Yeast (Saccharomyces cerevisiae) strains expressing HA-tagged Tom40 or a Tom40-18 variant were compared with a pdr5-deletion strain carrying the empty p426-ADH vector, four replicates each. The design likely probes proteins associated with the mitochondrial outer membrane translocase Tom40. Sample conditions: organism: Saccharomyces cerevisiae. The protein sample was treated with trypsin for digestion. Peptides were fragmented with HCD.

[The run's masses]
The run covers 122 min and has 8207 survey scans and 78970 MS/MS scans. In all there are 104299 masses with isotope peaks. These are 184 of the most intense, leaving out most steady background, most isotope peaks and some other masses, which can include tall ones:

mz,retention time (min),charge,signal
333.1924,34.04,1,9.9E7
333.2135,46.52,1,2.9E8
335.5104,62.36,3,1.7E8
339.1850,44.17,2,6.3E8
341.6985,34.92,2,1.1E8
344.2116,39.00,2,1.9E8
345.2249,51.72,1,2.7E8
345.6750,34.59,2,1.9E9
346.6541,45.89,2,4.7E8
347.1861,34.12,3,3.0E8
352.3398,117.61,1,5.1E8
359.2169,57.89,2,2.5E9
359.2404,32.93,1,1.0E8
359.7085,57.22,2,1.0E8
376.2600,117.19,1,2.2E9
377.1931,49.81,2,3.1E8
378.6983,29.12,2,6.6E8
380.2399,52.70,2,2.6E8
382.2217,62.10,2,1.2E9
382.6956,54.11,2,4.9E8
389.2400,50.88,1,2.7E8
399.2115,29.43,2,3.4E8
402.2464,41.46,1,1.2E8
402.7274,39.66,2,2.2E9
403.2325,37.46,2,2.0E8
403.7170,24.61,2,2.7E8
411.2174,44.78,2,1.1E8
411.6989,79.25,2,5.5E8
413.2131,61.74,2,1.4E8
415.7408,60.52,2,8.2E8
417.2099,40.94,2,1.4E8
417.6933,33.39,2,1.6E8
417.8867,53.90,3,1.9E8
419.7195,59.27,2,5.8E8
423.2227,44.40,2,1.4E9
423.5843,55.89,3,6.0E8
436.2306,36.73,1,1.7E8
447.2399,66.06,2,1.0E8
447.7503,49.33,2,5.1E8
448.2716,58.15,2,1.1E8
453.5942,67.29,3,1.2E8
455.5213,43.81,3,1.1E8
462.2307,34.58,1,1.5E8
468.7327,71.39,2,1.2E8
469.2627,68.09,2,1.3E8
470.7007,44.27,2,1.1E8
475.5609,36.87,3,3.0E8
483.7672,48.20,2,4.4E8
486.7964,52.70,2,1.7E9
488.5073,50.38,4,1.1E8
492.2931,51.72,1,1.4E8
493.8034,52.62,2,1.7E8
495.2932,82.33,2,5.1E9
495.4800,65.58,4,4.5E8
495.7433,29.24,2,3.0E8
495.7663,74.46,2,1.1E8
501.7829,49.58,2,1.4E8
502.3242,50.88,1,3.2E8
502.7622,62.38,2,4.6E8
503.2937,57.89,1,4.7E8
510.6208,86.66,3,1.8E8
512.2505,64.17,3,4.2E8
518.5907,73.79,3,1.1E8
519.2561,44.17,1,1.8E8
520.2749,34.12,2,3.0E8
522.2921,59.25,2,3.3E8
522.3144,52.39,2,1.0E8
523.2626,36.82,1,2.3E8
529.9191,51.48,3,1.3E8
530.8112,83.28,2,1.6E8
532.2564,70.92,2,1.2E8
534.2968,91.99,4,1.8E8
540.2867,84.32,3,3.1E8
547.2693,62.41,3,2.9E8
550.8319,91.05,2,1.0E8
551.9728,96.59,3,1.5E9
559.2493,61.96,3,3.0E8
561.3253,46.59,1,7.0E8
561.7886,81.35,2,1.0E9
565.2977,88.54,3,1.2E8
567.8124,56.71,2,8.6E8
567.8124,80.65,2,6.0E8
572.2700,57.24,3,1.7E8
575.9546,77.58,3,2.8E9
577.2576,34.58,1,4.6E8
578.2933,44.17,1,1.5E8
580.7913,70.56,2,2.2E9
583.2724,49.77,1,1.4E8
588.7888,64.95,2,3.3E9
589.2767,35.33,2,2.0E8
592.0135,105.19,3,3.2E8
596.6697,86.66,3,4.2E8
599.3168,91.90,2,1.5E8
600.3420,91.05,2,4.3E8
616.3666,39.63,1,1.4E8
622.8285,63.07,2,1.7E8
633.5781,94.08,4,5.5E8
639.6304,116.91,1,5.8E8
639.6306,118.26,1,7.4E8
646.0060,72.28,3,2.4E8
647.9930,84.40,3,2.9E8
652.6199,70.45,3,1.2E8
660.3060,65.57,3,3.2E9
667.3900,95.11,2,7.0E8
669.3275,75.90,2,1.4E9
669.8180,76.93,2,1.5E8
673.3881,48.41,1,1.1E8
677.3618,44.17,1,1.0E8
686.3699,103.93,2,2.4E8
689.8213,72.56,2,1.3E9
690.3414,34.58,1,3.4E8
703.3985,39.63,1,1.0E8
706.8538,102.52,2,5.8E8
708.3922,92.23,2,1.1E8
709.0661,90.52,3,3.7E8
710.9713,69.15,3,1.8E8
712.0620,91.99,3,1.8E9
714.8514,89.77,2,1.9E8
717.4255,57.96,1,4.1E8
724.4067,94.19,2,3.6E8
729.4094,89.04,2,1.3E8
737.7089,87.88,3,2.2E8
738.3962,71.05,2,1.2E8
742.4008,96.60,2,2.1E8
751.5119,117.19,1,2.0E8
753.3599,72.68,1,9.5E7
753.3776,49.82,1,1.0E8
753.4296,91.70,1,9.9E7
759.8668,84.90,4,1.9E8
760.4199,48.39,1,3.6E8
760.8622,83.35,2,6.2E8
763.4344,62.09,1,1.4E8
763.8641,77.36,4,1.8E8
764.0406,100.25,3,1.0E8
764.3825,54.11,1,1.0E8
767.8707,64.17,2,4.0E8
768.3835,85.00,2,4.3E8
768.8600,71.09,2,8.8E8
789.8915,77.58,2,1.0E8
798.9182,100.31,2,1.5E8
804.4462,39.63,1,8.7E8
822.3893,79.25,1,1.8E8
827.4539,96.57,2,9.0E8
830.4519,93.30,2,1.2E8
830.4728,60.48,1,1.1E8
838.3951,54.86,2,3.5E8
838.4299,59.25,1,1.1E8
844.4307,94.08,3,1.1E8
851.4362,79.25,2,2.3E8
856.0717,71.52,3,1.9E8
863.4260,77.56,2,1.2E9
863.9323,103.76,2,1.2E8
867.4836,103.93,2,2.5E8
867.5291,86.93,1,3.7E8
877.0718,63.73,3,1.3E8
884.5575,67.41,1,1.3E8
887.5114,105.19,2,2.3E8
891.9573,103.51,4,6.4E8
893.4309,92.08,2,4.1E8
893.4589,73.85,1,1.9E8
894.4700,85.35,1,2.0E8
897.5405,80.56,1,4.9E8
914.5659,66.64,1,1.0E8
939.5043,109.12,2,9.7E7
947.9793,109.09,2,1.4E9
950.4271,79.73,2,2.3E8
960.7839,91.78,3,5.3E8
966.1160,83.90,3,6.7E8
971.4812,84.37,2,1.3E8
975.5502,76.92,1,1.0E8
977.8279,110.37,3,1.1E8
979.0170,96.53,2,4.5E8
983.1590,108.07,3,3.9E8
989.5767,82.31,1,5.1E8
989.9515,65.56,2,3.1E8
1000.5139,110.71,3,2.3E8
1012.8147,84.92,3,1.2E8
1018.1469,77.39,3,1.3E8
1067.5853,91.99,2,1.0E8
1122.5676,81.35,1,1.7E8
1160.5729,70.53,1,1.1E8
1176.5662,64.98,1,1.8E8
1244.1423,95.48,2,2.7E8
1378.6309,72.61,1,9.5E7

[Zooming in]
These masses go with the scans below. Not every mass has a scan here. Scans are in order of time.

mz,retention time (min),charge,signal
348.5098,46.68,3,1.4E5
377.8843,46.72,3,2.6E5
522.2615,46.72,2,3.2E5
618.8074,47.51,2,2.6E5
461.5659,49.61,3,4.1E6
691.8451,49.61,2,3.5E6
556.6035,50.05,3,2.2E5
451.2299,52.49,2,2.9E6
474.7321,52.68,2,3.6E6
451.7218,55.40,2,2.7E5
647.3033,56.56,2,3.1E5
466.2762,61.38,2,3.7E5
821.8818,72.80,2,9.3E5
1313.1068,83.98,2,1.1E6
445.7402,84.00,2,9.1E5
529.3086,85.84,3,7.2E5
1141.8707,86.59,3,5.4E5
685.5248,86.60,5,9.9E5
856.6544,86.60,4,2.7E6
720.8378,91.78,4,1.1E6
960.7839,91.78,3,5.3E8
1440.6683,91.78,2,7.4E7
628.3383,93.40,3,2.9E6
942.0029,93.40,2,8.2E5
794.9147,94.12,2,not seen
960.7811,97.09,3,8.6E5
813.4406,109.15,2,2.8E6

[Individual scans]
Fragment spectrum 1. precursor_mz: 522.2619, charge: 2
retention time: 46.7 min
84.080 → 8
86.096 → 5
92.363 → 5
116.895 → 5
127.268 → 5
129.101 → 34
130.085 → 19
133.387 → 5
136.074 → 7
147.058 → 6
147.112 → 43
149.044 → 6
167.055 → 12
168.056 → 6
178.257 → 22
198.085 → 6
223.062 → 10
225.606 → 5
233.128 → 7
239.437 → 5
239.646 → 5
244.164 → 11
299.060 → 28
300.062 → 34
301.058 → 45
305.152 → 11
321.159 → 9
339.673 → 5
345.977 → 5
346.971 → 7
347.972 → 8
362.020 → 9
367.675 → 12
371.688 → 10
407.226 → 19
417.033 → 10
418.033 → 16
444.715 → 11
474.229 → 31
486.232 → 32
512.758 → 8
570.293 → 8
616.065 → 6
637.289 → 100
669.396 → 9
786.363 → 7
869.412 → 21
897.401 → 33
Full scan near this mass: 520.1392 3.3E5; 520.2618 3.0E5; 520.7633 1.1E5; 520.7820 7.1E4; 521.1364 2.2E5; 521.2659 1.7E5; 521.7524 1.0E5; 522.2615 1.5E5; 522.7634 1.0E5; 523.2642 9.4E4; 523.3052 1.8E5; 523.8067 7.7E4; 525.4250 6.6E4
Proposed sequence: TRSEYPYK
ID confidence: 0.98
Fragment annotation: 637.289 b5, 147.112 y1, 129.101 y1-H2O, 897.401 b7, 474.229 b4, 869.412 a7, 130.085 y1-NH3, 407.226 y3, 367.675 b6++, 84.080 K-NH3 immonium, 570.293 y4, 136.074 Y immonium, 786.363 y6

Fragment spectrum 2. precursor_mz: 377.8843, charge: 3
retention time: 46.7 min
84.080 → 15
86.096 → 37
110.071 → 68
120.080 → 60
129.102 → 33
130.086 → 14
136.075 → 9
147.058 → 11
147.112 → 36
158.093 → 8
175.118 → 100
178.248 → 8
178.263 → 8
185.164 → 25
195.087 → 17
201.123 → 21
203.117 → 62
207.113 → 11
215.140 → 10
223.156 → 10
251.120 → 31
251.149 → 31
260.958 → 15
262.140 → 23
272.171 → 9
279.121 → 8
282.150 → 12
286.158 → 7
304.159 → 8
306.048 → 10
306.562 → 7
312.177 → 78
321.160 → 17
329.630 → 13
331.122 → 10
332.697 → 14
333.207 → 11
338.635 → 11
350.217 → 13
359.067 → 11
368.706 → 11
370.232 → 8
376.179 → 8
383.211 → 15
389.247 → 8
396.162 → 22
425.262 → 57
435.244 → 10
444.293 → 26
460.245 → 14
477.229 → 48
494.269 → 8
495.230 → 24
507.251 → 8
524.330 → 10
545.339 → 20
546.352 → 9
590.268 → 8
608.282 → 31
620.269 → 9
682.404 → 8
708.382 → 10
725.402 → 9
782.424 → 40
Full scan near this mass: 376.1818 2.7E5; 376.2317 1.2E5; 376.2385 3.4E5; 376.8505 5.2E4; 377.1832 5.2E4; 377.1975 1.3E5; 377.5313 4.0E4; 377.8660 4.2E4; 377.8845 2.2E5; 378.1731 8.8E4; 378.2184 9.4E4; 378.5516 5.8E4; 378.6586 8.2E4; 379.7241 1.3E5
Proposed sequence: VLHGSNVIHR
ID confidence: 0.99
Fragment annotation: 175.118 y1, 312.177 y2, 110.071 H immonium, 425.262 y3, 782.424 y7, 86.096 L/I immonium, 185.164 a2, 396.162 int(HGSN), 460.245 y8++, 350.217 b3, 524.330 y4, 708.382 y6-NH3, 725.402 y6, 158.093 y1-NH3, 494.269 b5

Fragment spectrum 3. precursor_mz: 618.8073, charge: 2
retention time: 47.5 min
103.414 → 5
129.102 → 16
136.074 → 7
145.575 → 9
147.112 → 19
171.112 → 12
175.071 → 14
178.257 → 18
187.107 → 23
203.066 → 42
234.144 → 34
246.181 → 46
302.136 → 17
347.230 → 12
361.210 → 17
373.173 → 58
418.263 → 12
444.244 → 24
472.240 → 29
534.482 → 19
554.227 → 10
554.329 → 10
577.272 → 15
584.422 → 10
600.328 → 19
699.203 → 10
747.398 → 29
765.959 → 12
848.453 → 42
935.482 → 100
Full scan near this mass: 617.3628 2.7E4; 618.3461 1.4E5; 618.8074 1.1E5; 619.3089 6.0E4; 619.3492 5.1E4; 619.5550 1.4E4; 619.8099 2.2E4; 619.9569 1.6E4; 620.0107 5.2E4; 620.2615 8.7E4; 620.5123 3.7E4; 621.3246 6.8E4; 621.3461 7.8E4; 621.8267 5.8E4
Proposed sequence: SDVSTNNTAISK
ID confidence: 0.99
Fragment annotation: 935.482 y9, 848.453 y8, 203.066 b2, 234.144 y2, 747.398 y7, 187.107 int(VS), 147.112 y1, 302.136 b3, 129.102 y1-H2O, 175.071 a2, 347.230 y3, 418.263 y4

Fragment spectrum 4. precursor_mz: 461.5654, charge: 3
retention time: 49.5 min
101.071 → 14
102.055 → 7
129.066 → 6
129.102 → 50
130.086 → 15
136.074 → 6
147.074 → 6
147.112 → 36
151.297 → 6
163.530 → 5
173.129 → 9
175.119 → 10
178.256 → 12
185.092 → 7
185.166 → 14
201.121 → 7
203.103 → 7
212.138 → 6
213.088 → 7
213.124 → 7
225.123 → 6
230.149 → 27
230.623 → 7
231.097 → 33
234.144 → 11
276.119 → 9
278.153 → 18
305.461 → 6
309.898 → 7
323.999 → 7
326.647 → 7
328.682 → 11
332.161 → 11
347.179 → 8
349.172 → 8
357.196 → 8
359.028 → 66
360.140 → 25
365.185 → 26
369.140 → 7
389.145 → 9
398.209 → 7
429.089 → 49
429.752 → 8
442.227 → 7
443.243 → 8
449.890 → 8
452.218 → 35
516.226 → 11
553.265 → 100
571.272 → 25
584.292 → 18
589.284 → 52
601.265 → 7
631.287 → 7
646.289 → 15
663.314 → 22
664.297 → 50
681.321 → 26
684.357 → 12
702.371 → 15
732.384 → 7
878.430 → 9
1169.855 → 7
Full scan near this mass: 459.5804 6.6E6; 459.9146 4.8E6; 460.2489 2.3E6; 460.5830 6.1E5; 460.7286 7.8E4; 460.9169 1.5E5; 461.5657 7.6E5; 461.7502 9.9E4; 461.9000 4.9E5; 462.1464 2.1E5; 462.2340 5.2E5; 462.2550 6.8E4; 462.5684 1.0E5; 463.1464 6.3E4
Proposed sequence: TKTEELQTSSMK
ID confidence: 0.99
Fragment annotation: 553.265 y5, 589.284 b5, 664.297 y6-NH3, 129.102 y1-H2O, 147.112 y1, 452.218 y4, 231.097 int(TE), 230.149 b2, 365.185 y3, 681.321 y6, 571.272 b5-H2O, 360.140 int(TEE), 663.314 y6-H2O, 278.153 y2, 130.086 y1-NH3, 702.371 b6, 101.071 Q immonium, 684.357 b6-H2O, 332.161 y6-H2O++, 276.119 int(TSS), 347.179 y3-H2O, 102.055 E immonium, 442.227 b4-H2O, 230.623 b4++, 203.103 int(TE-CO), 213.088 int(TE-H2O), 213.124 b2-NH3, 212.138 b2-H2O

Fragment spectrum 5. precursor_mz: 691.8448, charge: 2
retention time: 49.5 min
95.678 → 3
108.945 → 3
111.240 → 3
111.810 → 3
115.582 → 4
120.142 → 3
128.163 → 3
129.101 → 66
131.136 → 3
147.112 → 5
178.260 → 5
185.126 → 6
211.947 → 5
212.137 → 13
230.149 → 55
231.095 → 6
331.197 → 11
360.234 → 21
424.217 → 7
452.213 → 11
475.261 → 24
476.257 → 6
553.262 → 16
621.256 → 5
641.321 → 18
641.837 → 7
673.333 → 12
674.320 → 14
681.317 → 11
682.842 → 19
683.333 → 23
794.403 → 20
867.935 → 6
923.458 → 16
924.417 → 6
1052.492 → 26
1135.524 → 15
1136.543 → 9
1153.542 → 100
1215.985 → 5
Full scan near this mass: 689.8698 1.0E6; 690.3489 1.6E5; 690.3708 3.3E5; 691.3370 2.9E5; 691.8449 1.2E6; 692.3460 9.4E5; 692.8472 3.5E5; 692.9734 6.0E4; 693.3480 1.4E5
Same neutral mass as scan 4, at another charge and at about the same time. The peaks in common include scan 4's b2, y1, y4, y5 and y6.
Proposed sequence: TKTEELQTSSMK
ID confidence: 0.99
Fragment annotation: 1153.542 y10, 129.101 y1-H2O, 230.149 b2, 1052.492 y9, 683.333 parent-NH3++, 794.403 y7, 682.842 parent-H2O++, 641.321 y11++, 553.262 y5, 923.458 y8, 1135.524 y10-H2O, 212.137 b2-H2O, 681.317 y6, 331.197 b3, 452.213 y4, 231.095 int(TE), 147.112 y1

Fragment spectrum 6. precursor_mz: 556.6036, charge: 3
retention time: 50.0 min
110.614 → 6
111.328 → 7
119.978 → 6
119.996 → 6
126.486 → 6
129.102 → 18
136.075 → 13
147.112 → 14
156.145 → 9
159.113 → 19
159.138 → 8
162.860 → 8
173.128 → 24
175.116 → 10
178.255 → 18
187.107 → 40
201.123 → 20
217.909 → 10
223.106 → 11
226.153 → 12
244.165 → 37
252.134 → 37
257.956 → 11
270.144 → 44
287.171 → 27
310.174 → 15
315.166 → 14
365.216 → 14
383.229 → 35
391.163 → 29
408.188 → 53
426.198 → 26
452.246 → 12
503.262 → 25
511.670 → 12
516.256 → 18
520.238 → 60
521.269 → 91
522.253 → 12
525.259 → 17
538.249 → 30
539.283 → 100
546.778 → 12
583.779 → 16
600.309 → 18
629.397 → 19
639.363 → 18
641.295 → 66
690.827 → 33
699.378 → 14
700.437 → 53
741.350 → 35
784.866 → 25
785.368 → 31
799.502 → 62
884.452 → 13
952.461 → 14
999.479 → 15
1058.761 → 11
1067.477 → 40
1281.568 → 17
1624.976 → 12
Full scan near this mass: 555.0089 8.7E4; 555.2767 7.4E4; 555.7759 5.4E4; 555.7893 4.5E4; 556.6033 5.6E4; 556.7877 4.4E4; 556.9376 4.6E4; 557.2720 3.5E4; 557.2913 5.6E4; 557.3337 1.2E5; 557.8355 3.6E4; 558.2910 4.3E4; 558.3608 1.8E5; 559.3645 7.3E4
Proposed sequence: VSTVDVDGTTSKDSEK
ID confidence: 0.99
Fragment annotation: 641.295 y12++, 270.144 b3-H2O, 187.107 b2, 1067.477 y10, 741.350 y14++, 690.827 y13++, 785.368 y15++ 13C, 784.866 y15++, 159.113 a2, 129.102 y1-H2O, 1281.568 y12, 583.779 y11++, 147.112 y1, 952.461 y9

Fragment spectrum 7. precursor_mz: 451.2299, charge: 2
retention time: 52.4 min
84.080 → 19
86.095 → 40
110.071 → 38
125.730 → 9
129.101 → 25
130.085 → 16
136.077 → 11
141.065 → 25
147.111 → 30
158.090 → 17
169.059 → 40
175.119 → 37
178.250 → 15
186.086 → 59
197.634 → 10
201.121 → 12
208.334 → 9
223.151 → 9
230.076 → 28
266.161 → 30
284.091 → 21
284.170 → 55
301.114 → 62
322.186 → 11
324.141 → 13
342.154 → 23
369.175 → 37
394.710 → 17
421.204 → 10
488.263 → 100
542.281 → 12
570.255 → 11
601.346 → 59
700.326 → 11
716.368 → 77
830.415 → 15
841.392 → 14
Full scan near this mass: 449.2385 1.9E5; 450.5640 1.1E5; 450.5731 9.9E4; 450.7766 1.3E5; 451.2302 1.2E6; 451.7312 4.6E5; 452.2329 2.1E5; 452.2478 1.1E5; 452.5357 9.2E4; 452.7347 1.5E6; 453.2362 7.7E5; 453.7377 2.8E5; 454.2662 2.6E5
Proposed sequence: ANDIGFHK
ID confidence: 0.99
Fragment annotation: 488.263 y4, 716.368 y6, 301.114 b3, 601.346 y5, 186.086 b2, 284.170 y2, 86.095 L/I immonium, 169.059 b2-NH3, 110.071 H immonium, 369.175 b7-H2O++, 147.111 y1, 266.161 y2-H2O, 230.076 int(ND), 129.101 y1-H2O, 342.154 int(GFH), 284.091 b3-NH3, 84.080 K-NH3 immonium, 158.090 a2, 130.085 y1-NH3, 830.415 y7

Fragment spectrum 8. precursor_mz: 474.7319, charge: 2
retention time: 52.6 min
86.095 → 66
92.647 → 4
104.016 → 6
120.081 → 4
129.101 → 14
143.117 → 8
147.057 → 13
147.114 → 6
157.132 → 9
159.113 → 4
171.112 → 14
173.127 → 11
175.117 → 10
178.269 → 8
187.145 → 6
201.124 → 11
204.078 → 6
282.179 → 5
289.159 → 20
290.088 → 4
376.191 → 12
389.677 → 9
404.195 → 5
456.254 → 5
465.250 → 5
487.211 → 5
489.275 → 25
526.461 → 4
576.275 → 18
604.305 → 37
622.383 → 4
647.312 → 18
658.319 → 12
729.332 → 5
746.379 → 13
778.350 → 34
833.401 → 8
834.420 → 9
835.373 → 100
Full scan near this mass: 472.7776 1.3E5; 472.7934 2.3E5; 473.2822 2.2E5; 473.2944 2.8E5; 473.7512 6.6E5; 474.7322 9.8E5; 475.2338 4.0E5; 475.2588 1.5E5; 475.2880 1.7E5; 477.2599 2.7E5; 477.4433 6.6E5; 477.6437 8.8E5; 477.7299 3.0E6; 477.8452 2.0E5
Proposed sequence: IGC[+71.0371]DINSR
ID confidence: 0.90
Fragment annotation: 835.373 y7, 86.095 L/I immonium, 604.305 y5, 778.350 y6, 489.275 y4, 171.112 b2, 376.191 y3, 175.117 y1, 389.677 y6++, 143.117 a2

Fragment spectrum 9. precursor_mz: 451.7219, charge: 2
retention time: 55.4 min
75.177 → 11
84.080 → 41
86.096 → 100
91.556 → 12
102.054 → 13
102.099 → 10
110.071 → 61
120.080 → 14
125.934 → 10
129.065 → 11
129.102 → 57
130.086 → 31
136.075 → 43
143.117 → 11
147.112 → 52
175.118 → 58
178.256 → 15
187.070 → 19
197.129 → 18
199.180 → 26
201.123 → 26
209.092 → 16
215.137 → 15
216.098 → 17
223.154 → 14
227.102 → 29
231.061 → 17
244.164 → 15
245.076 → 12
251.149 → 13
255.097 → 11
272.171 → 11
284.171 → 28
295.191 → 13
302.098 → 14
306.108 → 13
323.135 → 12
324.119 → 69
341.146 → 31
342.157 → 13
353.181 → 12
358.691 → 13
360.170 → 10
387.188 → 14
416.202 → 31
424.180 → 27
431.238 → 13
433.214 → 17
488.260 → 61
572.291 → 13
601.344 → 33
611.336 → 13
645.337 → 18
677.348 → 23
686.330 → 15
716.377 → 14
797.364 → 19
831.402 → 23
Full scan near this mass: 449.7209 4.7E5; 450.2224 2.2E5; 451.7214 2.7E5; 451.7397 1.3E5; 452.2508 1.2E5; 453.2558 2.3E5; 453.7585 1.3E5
Compared with scan 7, the neutral mass is about 0.98 Da heavier. The peaks in common include scan 7's y1, y2, y4, y5 and y6. Moved by the same mass: that scan's b2 to 187.070, b3 to 302.098, y7 to 831.402.
Proposed sequence: AN[Deamidated]DIGFHK
ID confidence: 0.99
Fragment annotation: 86.096 L/I immonium, 488.260 y4, 110.071 H immonium, 129.102 y1-H2O, 147.112 y1, 84.080 K-NH3 immonium, 601.344 y5, 130.086 y1-NH3, 416.202 y7++, 284.171 y2, 831.402 y7, 187.070 b2, 120.080 F immonium, 716.377 y6, 302.098 b3, 431.238 y3, 342.157 int(GFH), 358.691 y6++

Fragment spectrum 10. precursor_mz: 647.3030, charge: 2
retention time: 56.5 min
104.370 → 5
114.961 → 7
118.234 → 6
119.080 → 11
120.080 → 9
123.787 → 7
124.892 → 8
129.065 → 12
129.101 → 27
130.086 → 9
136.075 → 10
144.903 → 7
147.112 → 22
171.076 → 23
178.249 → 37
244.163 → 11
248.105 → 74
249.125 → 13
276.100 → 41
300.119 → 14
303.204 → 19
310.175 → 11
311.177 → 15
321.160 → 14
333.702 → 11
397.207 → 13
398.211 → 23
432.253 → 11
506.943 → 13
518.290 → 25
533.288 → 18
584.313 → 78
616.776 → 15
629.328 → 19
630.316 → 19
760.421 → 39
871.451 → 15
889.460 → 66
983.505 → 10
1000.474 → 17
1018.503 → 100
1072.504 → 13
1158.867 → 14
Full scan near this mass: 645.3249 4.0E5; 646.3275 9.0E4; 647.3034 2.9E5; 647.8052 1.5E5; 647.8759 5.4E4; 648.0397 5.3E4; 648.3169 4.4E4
Proposed sequence: TC[+71.0371]EELESQGVK
ID confidence: 0.90
Fragment annotation: 1018.503 y9, 248.105 a2, 889.460 y8, 276.100 b2, 760.421 y7, 129.101 y1-H2O, 518.290 y5, 147.112 y1, 630.316 y6-NH3, 303.204 y3, 629.328 y6-H2O, 871.451 y8-H2O, 130.086 y1-NH3

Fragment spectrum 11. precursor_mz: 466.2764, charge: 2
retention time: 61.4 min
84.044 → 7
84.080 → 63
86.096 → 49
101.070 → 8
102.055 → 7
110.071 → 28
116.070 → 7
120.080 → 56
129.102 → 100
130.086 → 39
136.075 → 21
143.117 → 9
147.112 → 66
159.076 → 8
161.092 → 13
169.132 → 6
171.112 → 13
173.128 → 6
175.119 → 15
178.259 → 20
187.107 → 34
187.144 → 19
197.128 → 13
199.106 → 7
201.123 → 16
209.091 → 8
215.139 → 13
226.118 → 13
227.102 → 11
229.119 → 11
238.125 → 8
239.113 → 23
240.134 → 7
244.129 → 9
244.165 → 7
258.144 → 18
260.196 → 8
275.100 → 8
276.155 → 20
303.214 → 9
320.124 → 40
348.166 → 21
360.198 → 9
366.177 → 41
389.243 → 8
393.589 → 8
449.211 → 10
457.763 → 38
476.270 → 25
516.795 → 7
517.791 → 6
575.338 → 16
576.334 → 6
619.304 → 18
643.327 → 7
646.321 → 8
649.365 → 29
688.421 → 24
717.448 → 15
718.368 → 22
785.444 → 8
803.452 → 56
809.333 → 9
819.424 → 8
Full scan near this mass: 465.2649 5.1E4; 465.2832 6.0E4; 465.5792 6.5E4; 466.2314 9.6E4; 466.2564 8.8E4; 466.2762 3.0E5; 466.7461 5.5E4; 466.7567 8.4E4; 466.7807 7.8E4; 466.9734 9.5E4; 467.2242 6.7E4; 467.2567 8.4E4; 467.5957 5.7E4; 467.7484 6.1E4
Proposed sequence: KDLVSLEK
ID confidence: 0.99
Fragment annotation: 129.102 y1-H2O, 147.112 y1, 84.080 K-NH3 immonium, 803.452 y7, 86.096 L/I immonium, 130.086 y1-NH3, 457.763 parent-NH3++, 476.270 y4, 688.421 y6, 276.155 y2, 258.144 y2-H2O, 575.338 y5, 226.118 b2-H2O, 227.102 b2-NH3, 244.129 b2, 785.444 b7, 389.243 y3, 102.055 E immonium, 84.044 E-H2O immonium

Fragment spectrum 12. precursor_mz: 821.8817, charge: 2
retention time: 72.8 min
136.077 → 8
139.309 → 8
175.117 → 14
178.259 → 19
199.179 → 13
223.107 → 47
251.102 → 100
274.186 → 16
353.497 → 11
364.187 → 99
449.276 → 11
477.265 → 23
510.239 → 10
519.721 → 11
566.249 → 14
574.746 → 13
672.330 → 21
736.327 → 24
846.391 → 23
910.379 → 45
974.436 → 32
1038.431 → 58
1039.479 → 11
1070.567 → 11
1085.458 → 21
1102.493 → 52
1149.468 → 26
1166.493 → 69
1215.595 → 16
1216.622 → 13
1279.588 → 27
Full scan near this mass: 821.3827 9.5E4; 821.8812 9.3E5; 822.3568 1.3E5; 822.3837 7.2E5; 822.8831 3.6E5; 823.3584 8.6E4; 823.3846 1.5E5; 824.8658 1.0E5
Proposed sequence: SYLIQQC[+71.0371]GM[+15.9949]EEVR
ID confidence: 0.90
Fragment annotation: 251.102 b2, 364.187 b3, 1166.493 y9, 1038.431 y8, 1102.493 y9-CH4SO, 223.107 a2, 910.379 y7, 974.436 y8-CH4SO, 1279.588 y10, 1149.468 y9-NH3, 736.327 y6, 477.265 b4, 672.330 y6-CH4SO, 274.186 y2, 175.117 y1, 574.746 y9-H2O++, 449.276 a4, 519.721 y8++, 136.077 Y immonium

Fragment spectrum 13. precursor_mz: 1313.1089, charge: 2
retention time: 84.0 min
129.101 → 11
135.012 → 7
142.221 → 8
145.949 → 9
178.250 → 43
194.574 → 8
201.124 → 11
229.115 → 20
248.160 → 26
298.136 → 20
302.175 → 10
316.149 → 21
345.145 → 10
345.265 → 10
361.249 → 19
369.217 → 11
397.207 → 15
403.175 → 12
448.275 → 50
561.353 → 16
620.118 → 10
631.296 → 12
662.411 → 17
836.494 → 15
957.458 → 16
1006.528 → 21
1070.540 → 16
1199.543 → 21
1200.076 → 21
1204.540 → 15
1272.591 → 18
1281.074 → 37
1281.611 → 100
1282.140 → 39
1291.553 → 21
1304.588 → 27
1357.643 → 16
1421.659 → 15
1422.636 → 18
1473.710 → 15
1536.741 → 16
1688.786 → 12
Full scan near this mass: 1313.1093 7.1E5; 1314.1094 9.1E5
Proposed sequence: LDSVTDQDSKDSTYSM[Oxidation]SSTLSLTK
ID confidence: 0.90
Fragment annotation: 448.275 y4, 1304.588 parent-NH3++, 248.160 y2, 316.149 b3, 1291.553 b12, 229.115 b2, 298.136 b3-H2O, 361.249 y3, 662.411 y6, 1070.540 y10, 561.353 y5, 1421.659 y13, 1204.540 b11, 397.207 b4-H2O, 631.296 b6, 129.101 y1-H2O, 201.124 a2

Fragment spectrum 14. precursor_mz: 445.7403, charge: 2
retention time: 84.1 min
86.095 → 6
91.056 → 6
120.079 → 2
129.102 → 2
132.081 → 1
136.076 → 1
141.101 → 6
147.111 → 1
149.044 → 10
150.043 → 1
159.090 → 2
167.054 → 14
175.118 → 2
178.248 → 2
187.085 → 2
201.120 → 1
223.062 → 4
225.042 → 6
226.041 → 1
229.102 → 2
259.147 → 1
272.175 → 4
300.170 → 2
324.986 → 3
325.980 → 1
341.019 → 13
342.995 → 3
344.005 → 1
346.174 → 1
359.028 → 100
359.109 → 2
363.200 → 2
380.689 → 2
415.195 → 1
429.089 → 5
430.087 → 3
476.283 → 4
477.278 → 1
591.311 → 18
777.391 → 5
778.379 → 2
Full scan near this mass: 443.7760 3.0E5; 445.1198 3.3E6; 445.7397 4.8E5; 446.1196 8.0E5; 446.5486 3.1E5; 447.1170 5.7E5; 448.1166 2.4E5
Proposed sequence: LWDLSTR
ID confidence: 0.98
Fragment annotation: 591.311 y5, 86.095 L/I immonium, 777.391 y6, 476.283 y4, 272.175 a2, 300.170 b2, 363.200 y3, 175.118 y1, 159.090 W immonium, 380.689 y6-NH3++, 415.195 b3, 346.174 y3-NH3

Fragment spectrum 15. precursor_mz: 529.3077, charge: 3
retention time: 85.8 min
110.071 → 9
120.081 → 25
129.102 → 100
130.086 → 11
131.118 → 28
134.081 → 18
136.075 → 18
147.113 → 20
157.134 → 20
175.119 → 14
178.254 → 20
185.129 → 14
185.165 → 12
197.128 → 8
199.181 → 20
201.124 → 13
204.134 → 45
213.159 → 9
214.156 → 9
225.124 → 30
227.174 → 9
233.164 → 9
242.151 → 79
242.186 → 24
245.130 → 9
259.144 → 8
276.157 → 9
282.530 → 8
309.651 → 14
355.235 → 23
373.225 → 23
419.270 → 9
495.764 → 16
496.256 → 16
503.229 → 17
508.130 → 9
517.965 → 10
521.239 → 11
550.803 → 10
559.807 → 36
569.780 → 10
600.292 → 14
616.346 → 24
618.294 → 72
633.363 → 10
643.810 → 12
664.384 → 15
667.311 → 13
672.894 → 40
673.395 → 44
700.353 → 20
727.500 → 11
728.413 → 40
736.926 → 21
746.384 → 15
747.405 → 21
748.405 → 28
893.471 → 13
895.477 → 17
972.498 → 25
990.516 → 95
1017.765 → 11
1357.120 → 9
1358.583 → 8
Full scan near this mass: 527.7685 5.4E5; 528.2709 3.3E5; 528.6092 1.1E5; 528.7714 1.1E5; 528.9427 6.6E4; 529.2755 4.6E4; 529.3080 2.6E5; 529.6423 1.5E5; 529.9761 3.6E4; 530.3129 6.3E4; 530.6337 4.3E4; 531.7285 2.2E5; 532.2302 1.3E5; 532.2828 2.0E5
Proposed sequence: LQLLKPFKPW[Oxidation]DGK
ID confidence: 0.75
Fragment annotation: 129.102 y1-H2O, 990.516 y8, 242.151 b2, 618.294 y5, 204.134 y2, 673.395 y11++ 13C, 672.894 y11++, 728.413 y12-NH3++, 559.807 y9++, 225.124 b2-NH3, 972.498 y8-H2O, 120.081 F immonium, 616.346 y10++, 242.186 int(LK), 373.225 int(KPF), 355.235 b3, 736.926 y12++, 147.113 y1, 503.229 y4-H2O, 495.764 y8++, 664.384 y11-NH3++, 746.384 y6, 309.651 y5++, 600.292 y5-H2O, 893.471 y7, 521.239 y4, 130.086 y1-NH3, 550.803 y9-H2O++, 214.156 a2, 245.130 int(PF)

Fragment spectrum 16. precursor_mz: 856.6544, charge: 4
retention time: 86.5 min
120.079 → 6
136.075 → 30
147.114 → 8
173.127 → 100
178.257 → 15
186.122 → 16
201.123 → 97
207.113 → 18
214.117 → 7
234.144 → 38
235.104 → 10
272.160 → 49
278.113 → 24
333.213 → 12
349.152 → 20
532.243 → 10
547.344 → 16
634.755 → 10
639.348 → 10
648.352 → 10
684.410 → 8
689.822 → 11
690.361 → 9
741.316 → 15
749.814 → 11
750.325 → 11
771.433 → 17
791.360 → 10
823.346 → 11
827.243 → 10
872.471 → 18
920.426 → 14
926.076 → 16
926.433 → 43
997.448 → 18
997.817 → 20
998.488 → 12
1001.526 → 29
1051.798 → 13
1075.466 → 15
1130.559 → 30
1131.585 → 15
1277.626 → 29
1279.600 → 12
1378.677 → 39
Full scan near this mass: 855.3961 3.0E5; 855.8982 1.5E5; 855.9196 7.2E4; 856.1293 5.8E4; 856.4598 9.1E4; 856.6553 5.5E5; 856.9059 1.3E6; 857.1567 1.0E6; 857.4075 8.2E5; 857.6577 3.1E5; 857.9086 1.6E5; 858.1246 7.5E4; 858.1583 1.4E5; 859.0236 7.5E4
Proposed sequence: SLAYNVSNDYSHHDIESITFEETSHTIVSK
ID confidence: 0.90
Fragment annotation: 173.127 a2, 201.123 b2, 272.160 b3, 1378.677 y12, 234.144 y2, 136.075 Y immonium, 1130.559 y10, 1001.526 y9, 1277.626 y11, 278.113 int(YN), 349.152 int(AYN), 872.471 y8, 771.433 y7, 926.076 y24+++, 186.122 int(NV-CO), 547.344 y5, 333.213 y3, 1279.600 y22-NH3++, 532.243 b5-NH3, 684.410 y6, 147.114 y1, 214.117 int(NV), 120.079 F immonium

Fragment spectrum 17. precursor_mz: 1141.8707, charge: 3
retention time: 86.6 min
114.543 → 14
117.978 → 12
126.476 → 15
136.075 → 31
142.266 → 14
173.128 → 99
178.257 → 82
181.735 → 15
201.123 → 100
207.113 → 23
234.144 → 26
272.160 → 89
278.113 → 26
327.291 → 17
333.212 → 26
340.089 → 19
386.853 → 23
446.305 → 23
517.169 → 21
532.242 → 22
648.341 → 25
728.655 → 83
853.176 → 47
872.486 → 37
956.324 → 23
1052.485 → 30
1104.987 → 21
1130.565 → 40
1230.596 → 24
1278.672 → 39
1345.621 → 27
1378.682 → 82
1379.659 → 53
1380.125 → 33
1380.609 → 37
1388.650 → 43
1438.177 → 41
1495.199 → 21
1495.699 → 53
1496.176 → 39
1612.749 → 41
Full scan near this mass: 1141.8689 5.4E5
The same neutral mass as scan 16, at another charge and at about the same time. Recurring here: that scan's b2, b3, y2, y3, y8, y10 and y12.
Proposed sequence: SLAYNVSNDYSHHDIESITFEETSHTIVSK
ID confidence: 0.90
Fragment annotation: 201.123 b2, 173.128 a2, 272.160 b3, 1378.682 y12, 1379.659 y24-H2O++, 1495.699 y26++ 13C, 1388.650 y24++, 1438.177 y25++, 1130.565 y10, 872.486 y8, 1380.125 y24-NH3++, 136.075 Y immonium, 234.144 y2, 333.212 y3, 278.113 int(YN), 648.341 b6, 1230.596 y21++, 446.305 y4, 532.242 b5-NH3, 1495.199 y26++

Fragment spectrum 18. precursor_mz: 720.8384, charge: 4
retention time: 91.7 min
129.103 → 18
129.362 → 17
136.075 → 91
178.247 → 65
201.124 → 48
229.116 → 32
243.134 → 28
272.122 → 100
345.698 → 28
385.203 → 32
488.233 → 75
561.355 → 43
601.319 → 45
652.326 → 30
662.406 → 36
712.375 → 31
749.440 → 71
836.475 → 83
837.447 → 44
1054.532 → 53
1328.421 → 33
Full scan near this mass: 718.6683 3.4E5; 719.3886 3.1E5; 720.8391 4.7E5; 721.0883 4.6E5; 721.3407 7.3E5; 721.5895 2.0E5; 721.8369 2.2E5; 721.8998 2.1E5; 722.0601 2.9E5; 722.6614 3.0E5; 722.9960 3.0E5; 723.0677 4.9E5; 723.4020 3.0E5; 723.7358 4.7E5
Proposed sequence: DGVLDSVTDQDSKDSTYSMSSTLSLTK
ID confidence: 0.90
Fragment annotation: 272.122 b3, 136.075 Y immonium, 836.475 y8, 749.440 y7, 1054.532 y10, 201.124 int(VT), 561.355 y5, 662.406 y6, 385.203 b4, 229.116 int(LD), 129.103 y1-H2O

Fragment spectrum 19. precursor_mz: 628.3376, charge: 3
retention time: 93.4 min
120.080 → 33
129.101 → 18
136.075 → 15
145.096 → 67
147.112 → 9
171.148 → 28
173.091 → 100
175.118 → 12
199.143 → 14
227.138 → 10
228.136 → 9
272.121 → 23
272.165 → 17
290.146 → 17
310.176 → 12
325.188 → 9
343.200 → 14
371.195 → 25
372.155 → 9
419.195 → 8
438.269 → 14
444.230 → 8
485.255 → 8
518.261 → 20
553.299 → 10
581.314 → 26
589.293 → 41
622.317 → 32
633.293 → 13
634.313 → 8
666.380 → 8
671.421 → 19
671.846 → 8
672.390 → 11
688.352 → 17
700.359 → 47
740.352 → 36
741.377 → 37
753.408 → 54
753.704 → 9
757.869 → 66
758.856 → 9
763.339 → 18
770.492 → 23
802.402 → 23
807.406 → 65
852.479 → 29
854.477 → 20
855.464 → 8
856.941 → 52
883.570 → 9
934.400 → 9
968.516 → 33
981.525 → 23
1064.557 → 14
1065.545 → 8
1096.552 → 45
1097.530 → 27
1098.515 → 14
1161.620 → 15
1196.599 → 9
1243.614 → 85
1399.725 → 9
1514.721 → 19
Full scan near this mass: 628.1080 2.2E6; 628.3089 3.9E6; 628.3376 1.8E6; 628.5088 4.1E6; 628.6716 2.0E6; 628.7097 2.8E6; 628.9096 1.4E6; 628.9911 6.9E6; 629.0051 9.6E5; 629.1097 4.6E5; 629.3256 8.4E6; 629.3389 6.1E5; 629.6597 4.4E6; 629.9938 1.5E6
Proposed sequence: IRNEDLLNLNVALDDR
ID confidence: 0.99
Fragment annotation: 807.406 y14++, 589.293 y5, 741.377 b6, 968.516 b8, 371.195 b6++, 802.402 y7, 854.477 b7, 518.261 y4, 688.352 y6, 290.146 y2, 1064.557 b9-NH3, 175.118 y1

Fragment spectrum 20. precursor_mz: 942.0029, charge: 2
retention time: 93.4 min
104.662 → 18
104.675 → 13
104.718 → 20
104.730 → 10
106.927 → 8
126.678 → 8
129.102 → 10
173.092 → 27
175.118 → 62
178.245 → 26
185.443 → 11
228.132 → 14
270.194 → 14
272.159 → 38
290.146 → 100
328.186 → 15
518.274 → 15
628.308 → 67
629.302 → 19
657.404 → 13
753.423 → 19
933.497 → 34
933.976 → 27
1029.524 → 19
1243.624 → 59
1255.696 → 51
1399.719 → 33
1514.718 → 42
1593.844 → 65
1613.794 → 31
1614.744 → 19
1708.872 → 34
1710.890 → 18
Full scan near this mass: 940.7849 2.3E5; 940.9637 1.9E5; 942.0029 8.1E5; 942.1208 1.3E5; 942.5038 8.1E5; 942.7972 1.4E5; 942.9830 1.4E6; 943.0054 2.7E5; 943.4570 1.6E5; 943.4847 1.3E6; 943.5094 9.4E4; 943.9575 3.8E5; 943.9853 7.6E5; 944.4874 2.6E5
Proposed sequence: IRNEDLLNLNVALDDR
ID confidence: 0.90
Fragment annotation: 290.146 y2, 628.308 b5, 1593.844 b14, 175.118 y1, 1255.696 y11, 1708.872 b15, 933.497 parent-NH3++, 1613.794 y14, 1029.524 y9, 270.194 b2, 228.132 int(LN)

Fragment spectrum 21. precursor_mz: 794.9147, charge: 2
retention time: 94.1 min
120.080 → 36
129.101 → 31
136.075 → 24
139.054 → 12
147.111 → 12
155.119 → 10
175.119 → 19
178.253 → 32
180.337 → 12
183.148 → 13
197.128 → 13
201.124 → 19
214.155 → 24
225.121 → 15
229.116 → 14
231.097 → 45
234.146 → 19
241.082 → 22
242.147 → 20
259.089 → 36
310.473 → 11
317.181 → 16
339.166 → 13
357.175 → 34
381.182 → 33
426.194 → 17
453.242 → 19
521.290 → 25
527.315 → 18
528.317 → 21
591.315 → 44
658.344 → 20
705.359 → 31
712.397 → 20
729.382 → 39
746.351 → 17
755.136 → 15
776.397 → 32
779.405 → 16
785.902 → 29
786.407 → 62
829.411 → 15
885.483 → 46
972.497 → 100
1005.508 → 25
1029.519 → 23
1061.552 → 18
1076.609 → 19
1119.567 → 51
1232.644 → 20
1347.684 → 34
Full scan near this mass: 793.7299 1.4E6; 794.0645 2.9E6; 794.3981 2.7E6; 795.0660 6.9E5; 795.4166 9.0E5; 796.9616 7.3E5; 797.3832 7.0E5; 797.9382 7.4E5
Proposed sequence: QLDLFSGVAHGFAAR
ID confidence: 0.99
Fragment annotation: 972.497 y10, 786.407 parent-NH3++, 1119.567 y11, 885.483 y9, 729.382 y7, 120.080 F immonium, 1347.684 y13, 357.175 b3, 785.902 parent-H2O++, 521.290 y5, 214.155 a2, 242.147 b2, 1232.644 y12, 658.344 y6, 453.242 b4-NH3, 175.119 y1, 201.124 int(LD-CO), 225.121 b2-NH3, 229.116 int(LD), 339.166 b3-H2O

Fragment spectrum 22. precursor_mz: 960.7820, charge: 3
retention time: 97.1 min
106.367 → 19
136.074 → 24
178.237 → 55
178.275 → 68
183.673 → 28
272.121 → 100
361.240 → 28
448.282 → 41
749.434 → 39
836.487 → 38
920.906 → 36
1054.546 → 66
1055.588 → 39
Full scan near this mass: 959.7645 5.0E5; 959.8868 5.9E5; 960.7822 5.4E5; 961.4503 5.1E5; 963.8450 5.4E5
Same neutral mass as scan 18, in a different charge state, but 5 min later. Shared peaks include that scan's b3, y7, y8 and y10.
Proposed sequence: DGVLDSVTDQDSKDSTYSMSSTLSLTK
ID confidence: 0.60
Fragment annotation: 272.121 b3, 1054.546 y10, 448.282 y4, 749.434 y7, 836.487 y8, 361.240 y3, 136.074 Y immonium

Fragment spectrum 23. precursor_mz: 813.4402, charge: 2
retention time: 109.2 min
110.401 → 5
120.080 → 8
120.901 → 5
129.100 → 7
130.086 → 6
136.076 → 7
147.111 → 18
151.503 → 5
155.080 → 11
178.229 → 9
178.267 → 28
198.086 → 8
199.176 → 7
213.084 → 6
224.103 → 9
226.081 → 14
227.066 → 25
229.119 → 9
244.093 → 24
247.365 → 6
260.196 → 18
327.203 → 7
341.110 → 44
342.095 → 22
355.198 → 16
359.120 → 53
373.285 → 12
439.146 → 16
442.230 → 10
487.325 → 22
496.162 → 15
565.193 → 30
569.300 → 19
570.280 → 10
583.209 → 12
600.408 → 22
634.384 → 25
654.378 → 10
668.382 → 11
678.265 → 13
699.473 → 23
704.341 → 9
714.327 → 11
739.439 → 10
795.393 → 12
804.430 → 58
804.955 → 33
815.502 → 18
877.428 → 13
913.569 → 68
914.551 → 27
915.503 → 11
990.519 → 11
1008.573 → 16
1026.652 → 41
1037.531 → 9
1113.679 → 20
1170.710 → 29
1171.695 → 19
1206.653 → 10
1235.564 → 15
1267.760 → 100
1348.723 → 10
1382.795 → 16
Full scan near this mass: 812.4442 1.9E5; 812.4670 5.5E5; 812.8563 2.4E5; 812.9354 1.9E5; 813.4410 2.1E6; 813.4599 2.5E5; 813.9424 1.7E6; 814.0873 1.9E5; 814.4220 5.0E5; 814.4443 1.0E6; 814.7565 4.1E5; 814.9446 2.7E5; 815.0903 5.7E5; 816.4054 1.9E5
Proposed sequence: QDDPGSLVDVLNILK
ID confidence: 0.99
Fragment annotation: 1267.760 y12, 913.569 y8, 804.430 parent-H2O++, 359.120 b3, 341.110 b3-H2O, 1026.652 y9, 1170.710 y11, 227.066 b2-NH3, 634.384 y12++, 244.093 b2, 699.473 y6, 342.095 b3-NH3, 600.408 y5, 487.325 y4, 1113.679 y10, 260.196 y2, 147.111 y1, 355.198 int(PGSL), 439.146 b4-NH3, 1382.795 y13, 496.162 b5-NH3, 226.081 b2-H2O, 373.285 y3, 583.209 b6-NH3, 155.080 int(PG), 442.230 int(DVLN), 327.203 int(VLN), 130.086 y1-NH3

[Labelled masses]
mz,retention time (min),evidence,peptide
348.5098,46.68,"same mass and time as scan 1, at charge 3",TRSEYPYK
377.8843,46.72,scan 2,VLHGSNVIHR
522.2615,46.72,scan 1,TRSEYPYK
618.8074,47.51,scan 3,SDVSTNNTAISK
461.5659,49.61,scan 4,TKTEELQTSSMK
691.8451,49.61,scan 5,TKTEELQTSSMK
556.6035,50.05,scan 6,VSTVDVDGTTSKDSEK
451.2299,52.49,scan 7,ANDIGFHK
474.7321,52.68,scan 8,IGC[+71.0371]DINSR
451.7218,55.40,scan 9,AN[Deamidated]DIGFHK
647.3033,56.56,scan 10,TC[+71.0371]EELESQGVK
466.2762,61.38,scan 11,KDLVSLEK
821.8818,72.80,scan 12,SYLIQQC[+71.0371]GM[+15.9949]EEVR
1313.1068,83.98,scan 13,LDSVTDQDSKDSTYSM[Oxidation]SSTLSLTK
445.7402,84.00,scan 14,LWDLSTR
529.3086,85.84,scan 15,LQLLKPFKPW[Oxidation]DGK (uncertain)
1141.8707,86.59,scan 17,SLAYNVSNDYSHHDIESITFEETSHTIVSK
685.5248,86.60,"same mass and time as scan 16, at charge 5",SLAYNVSNDYSHHDIESITFEETSHTIVSK
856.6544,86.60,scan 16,SLAYNVSNDYSHHDIESITFEETSHTIVSK
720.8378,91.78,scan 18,DGVLDSVTDQDSKDSTYSMSSTLSLTK
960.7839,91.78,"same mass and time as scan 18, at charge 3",DGVLDSVTDQDSKDSTYSMSSTLSLTK
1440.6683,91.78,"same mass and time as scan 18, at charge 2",DGVLDSVTDQDSKDSTYSMSSTLSLTK
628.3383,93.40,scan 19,IRNEDLLNLNVALDDR
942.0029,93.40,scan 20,IRNEDLLNLNVALDDR
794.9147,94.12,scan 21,QLDLFSGVAHGFAAR
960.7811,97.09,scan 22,DGVLDSVTDQDSKDSTYSMSSTLSLTK (uncertain)
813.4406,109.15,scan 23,QDDPGSLVDVLNILK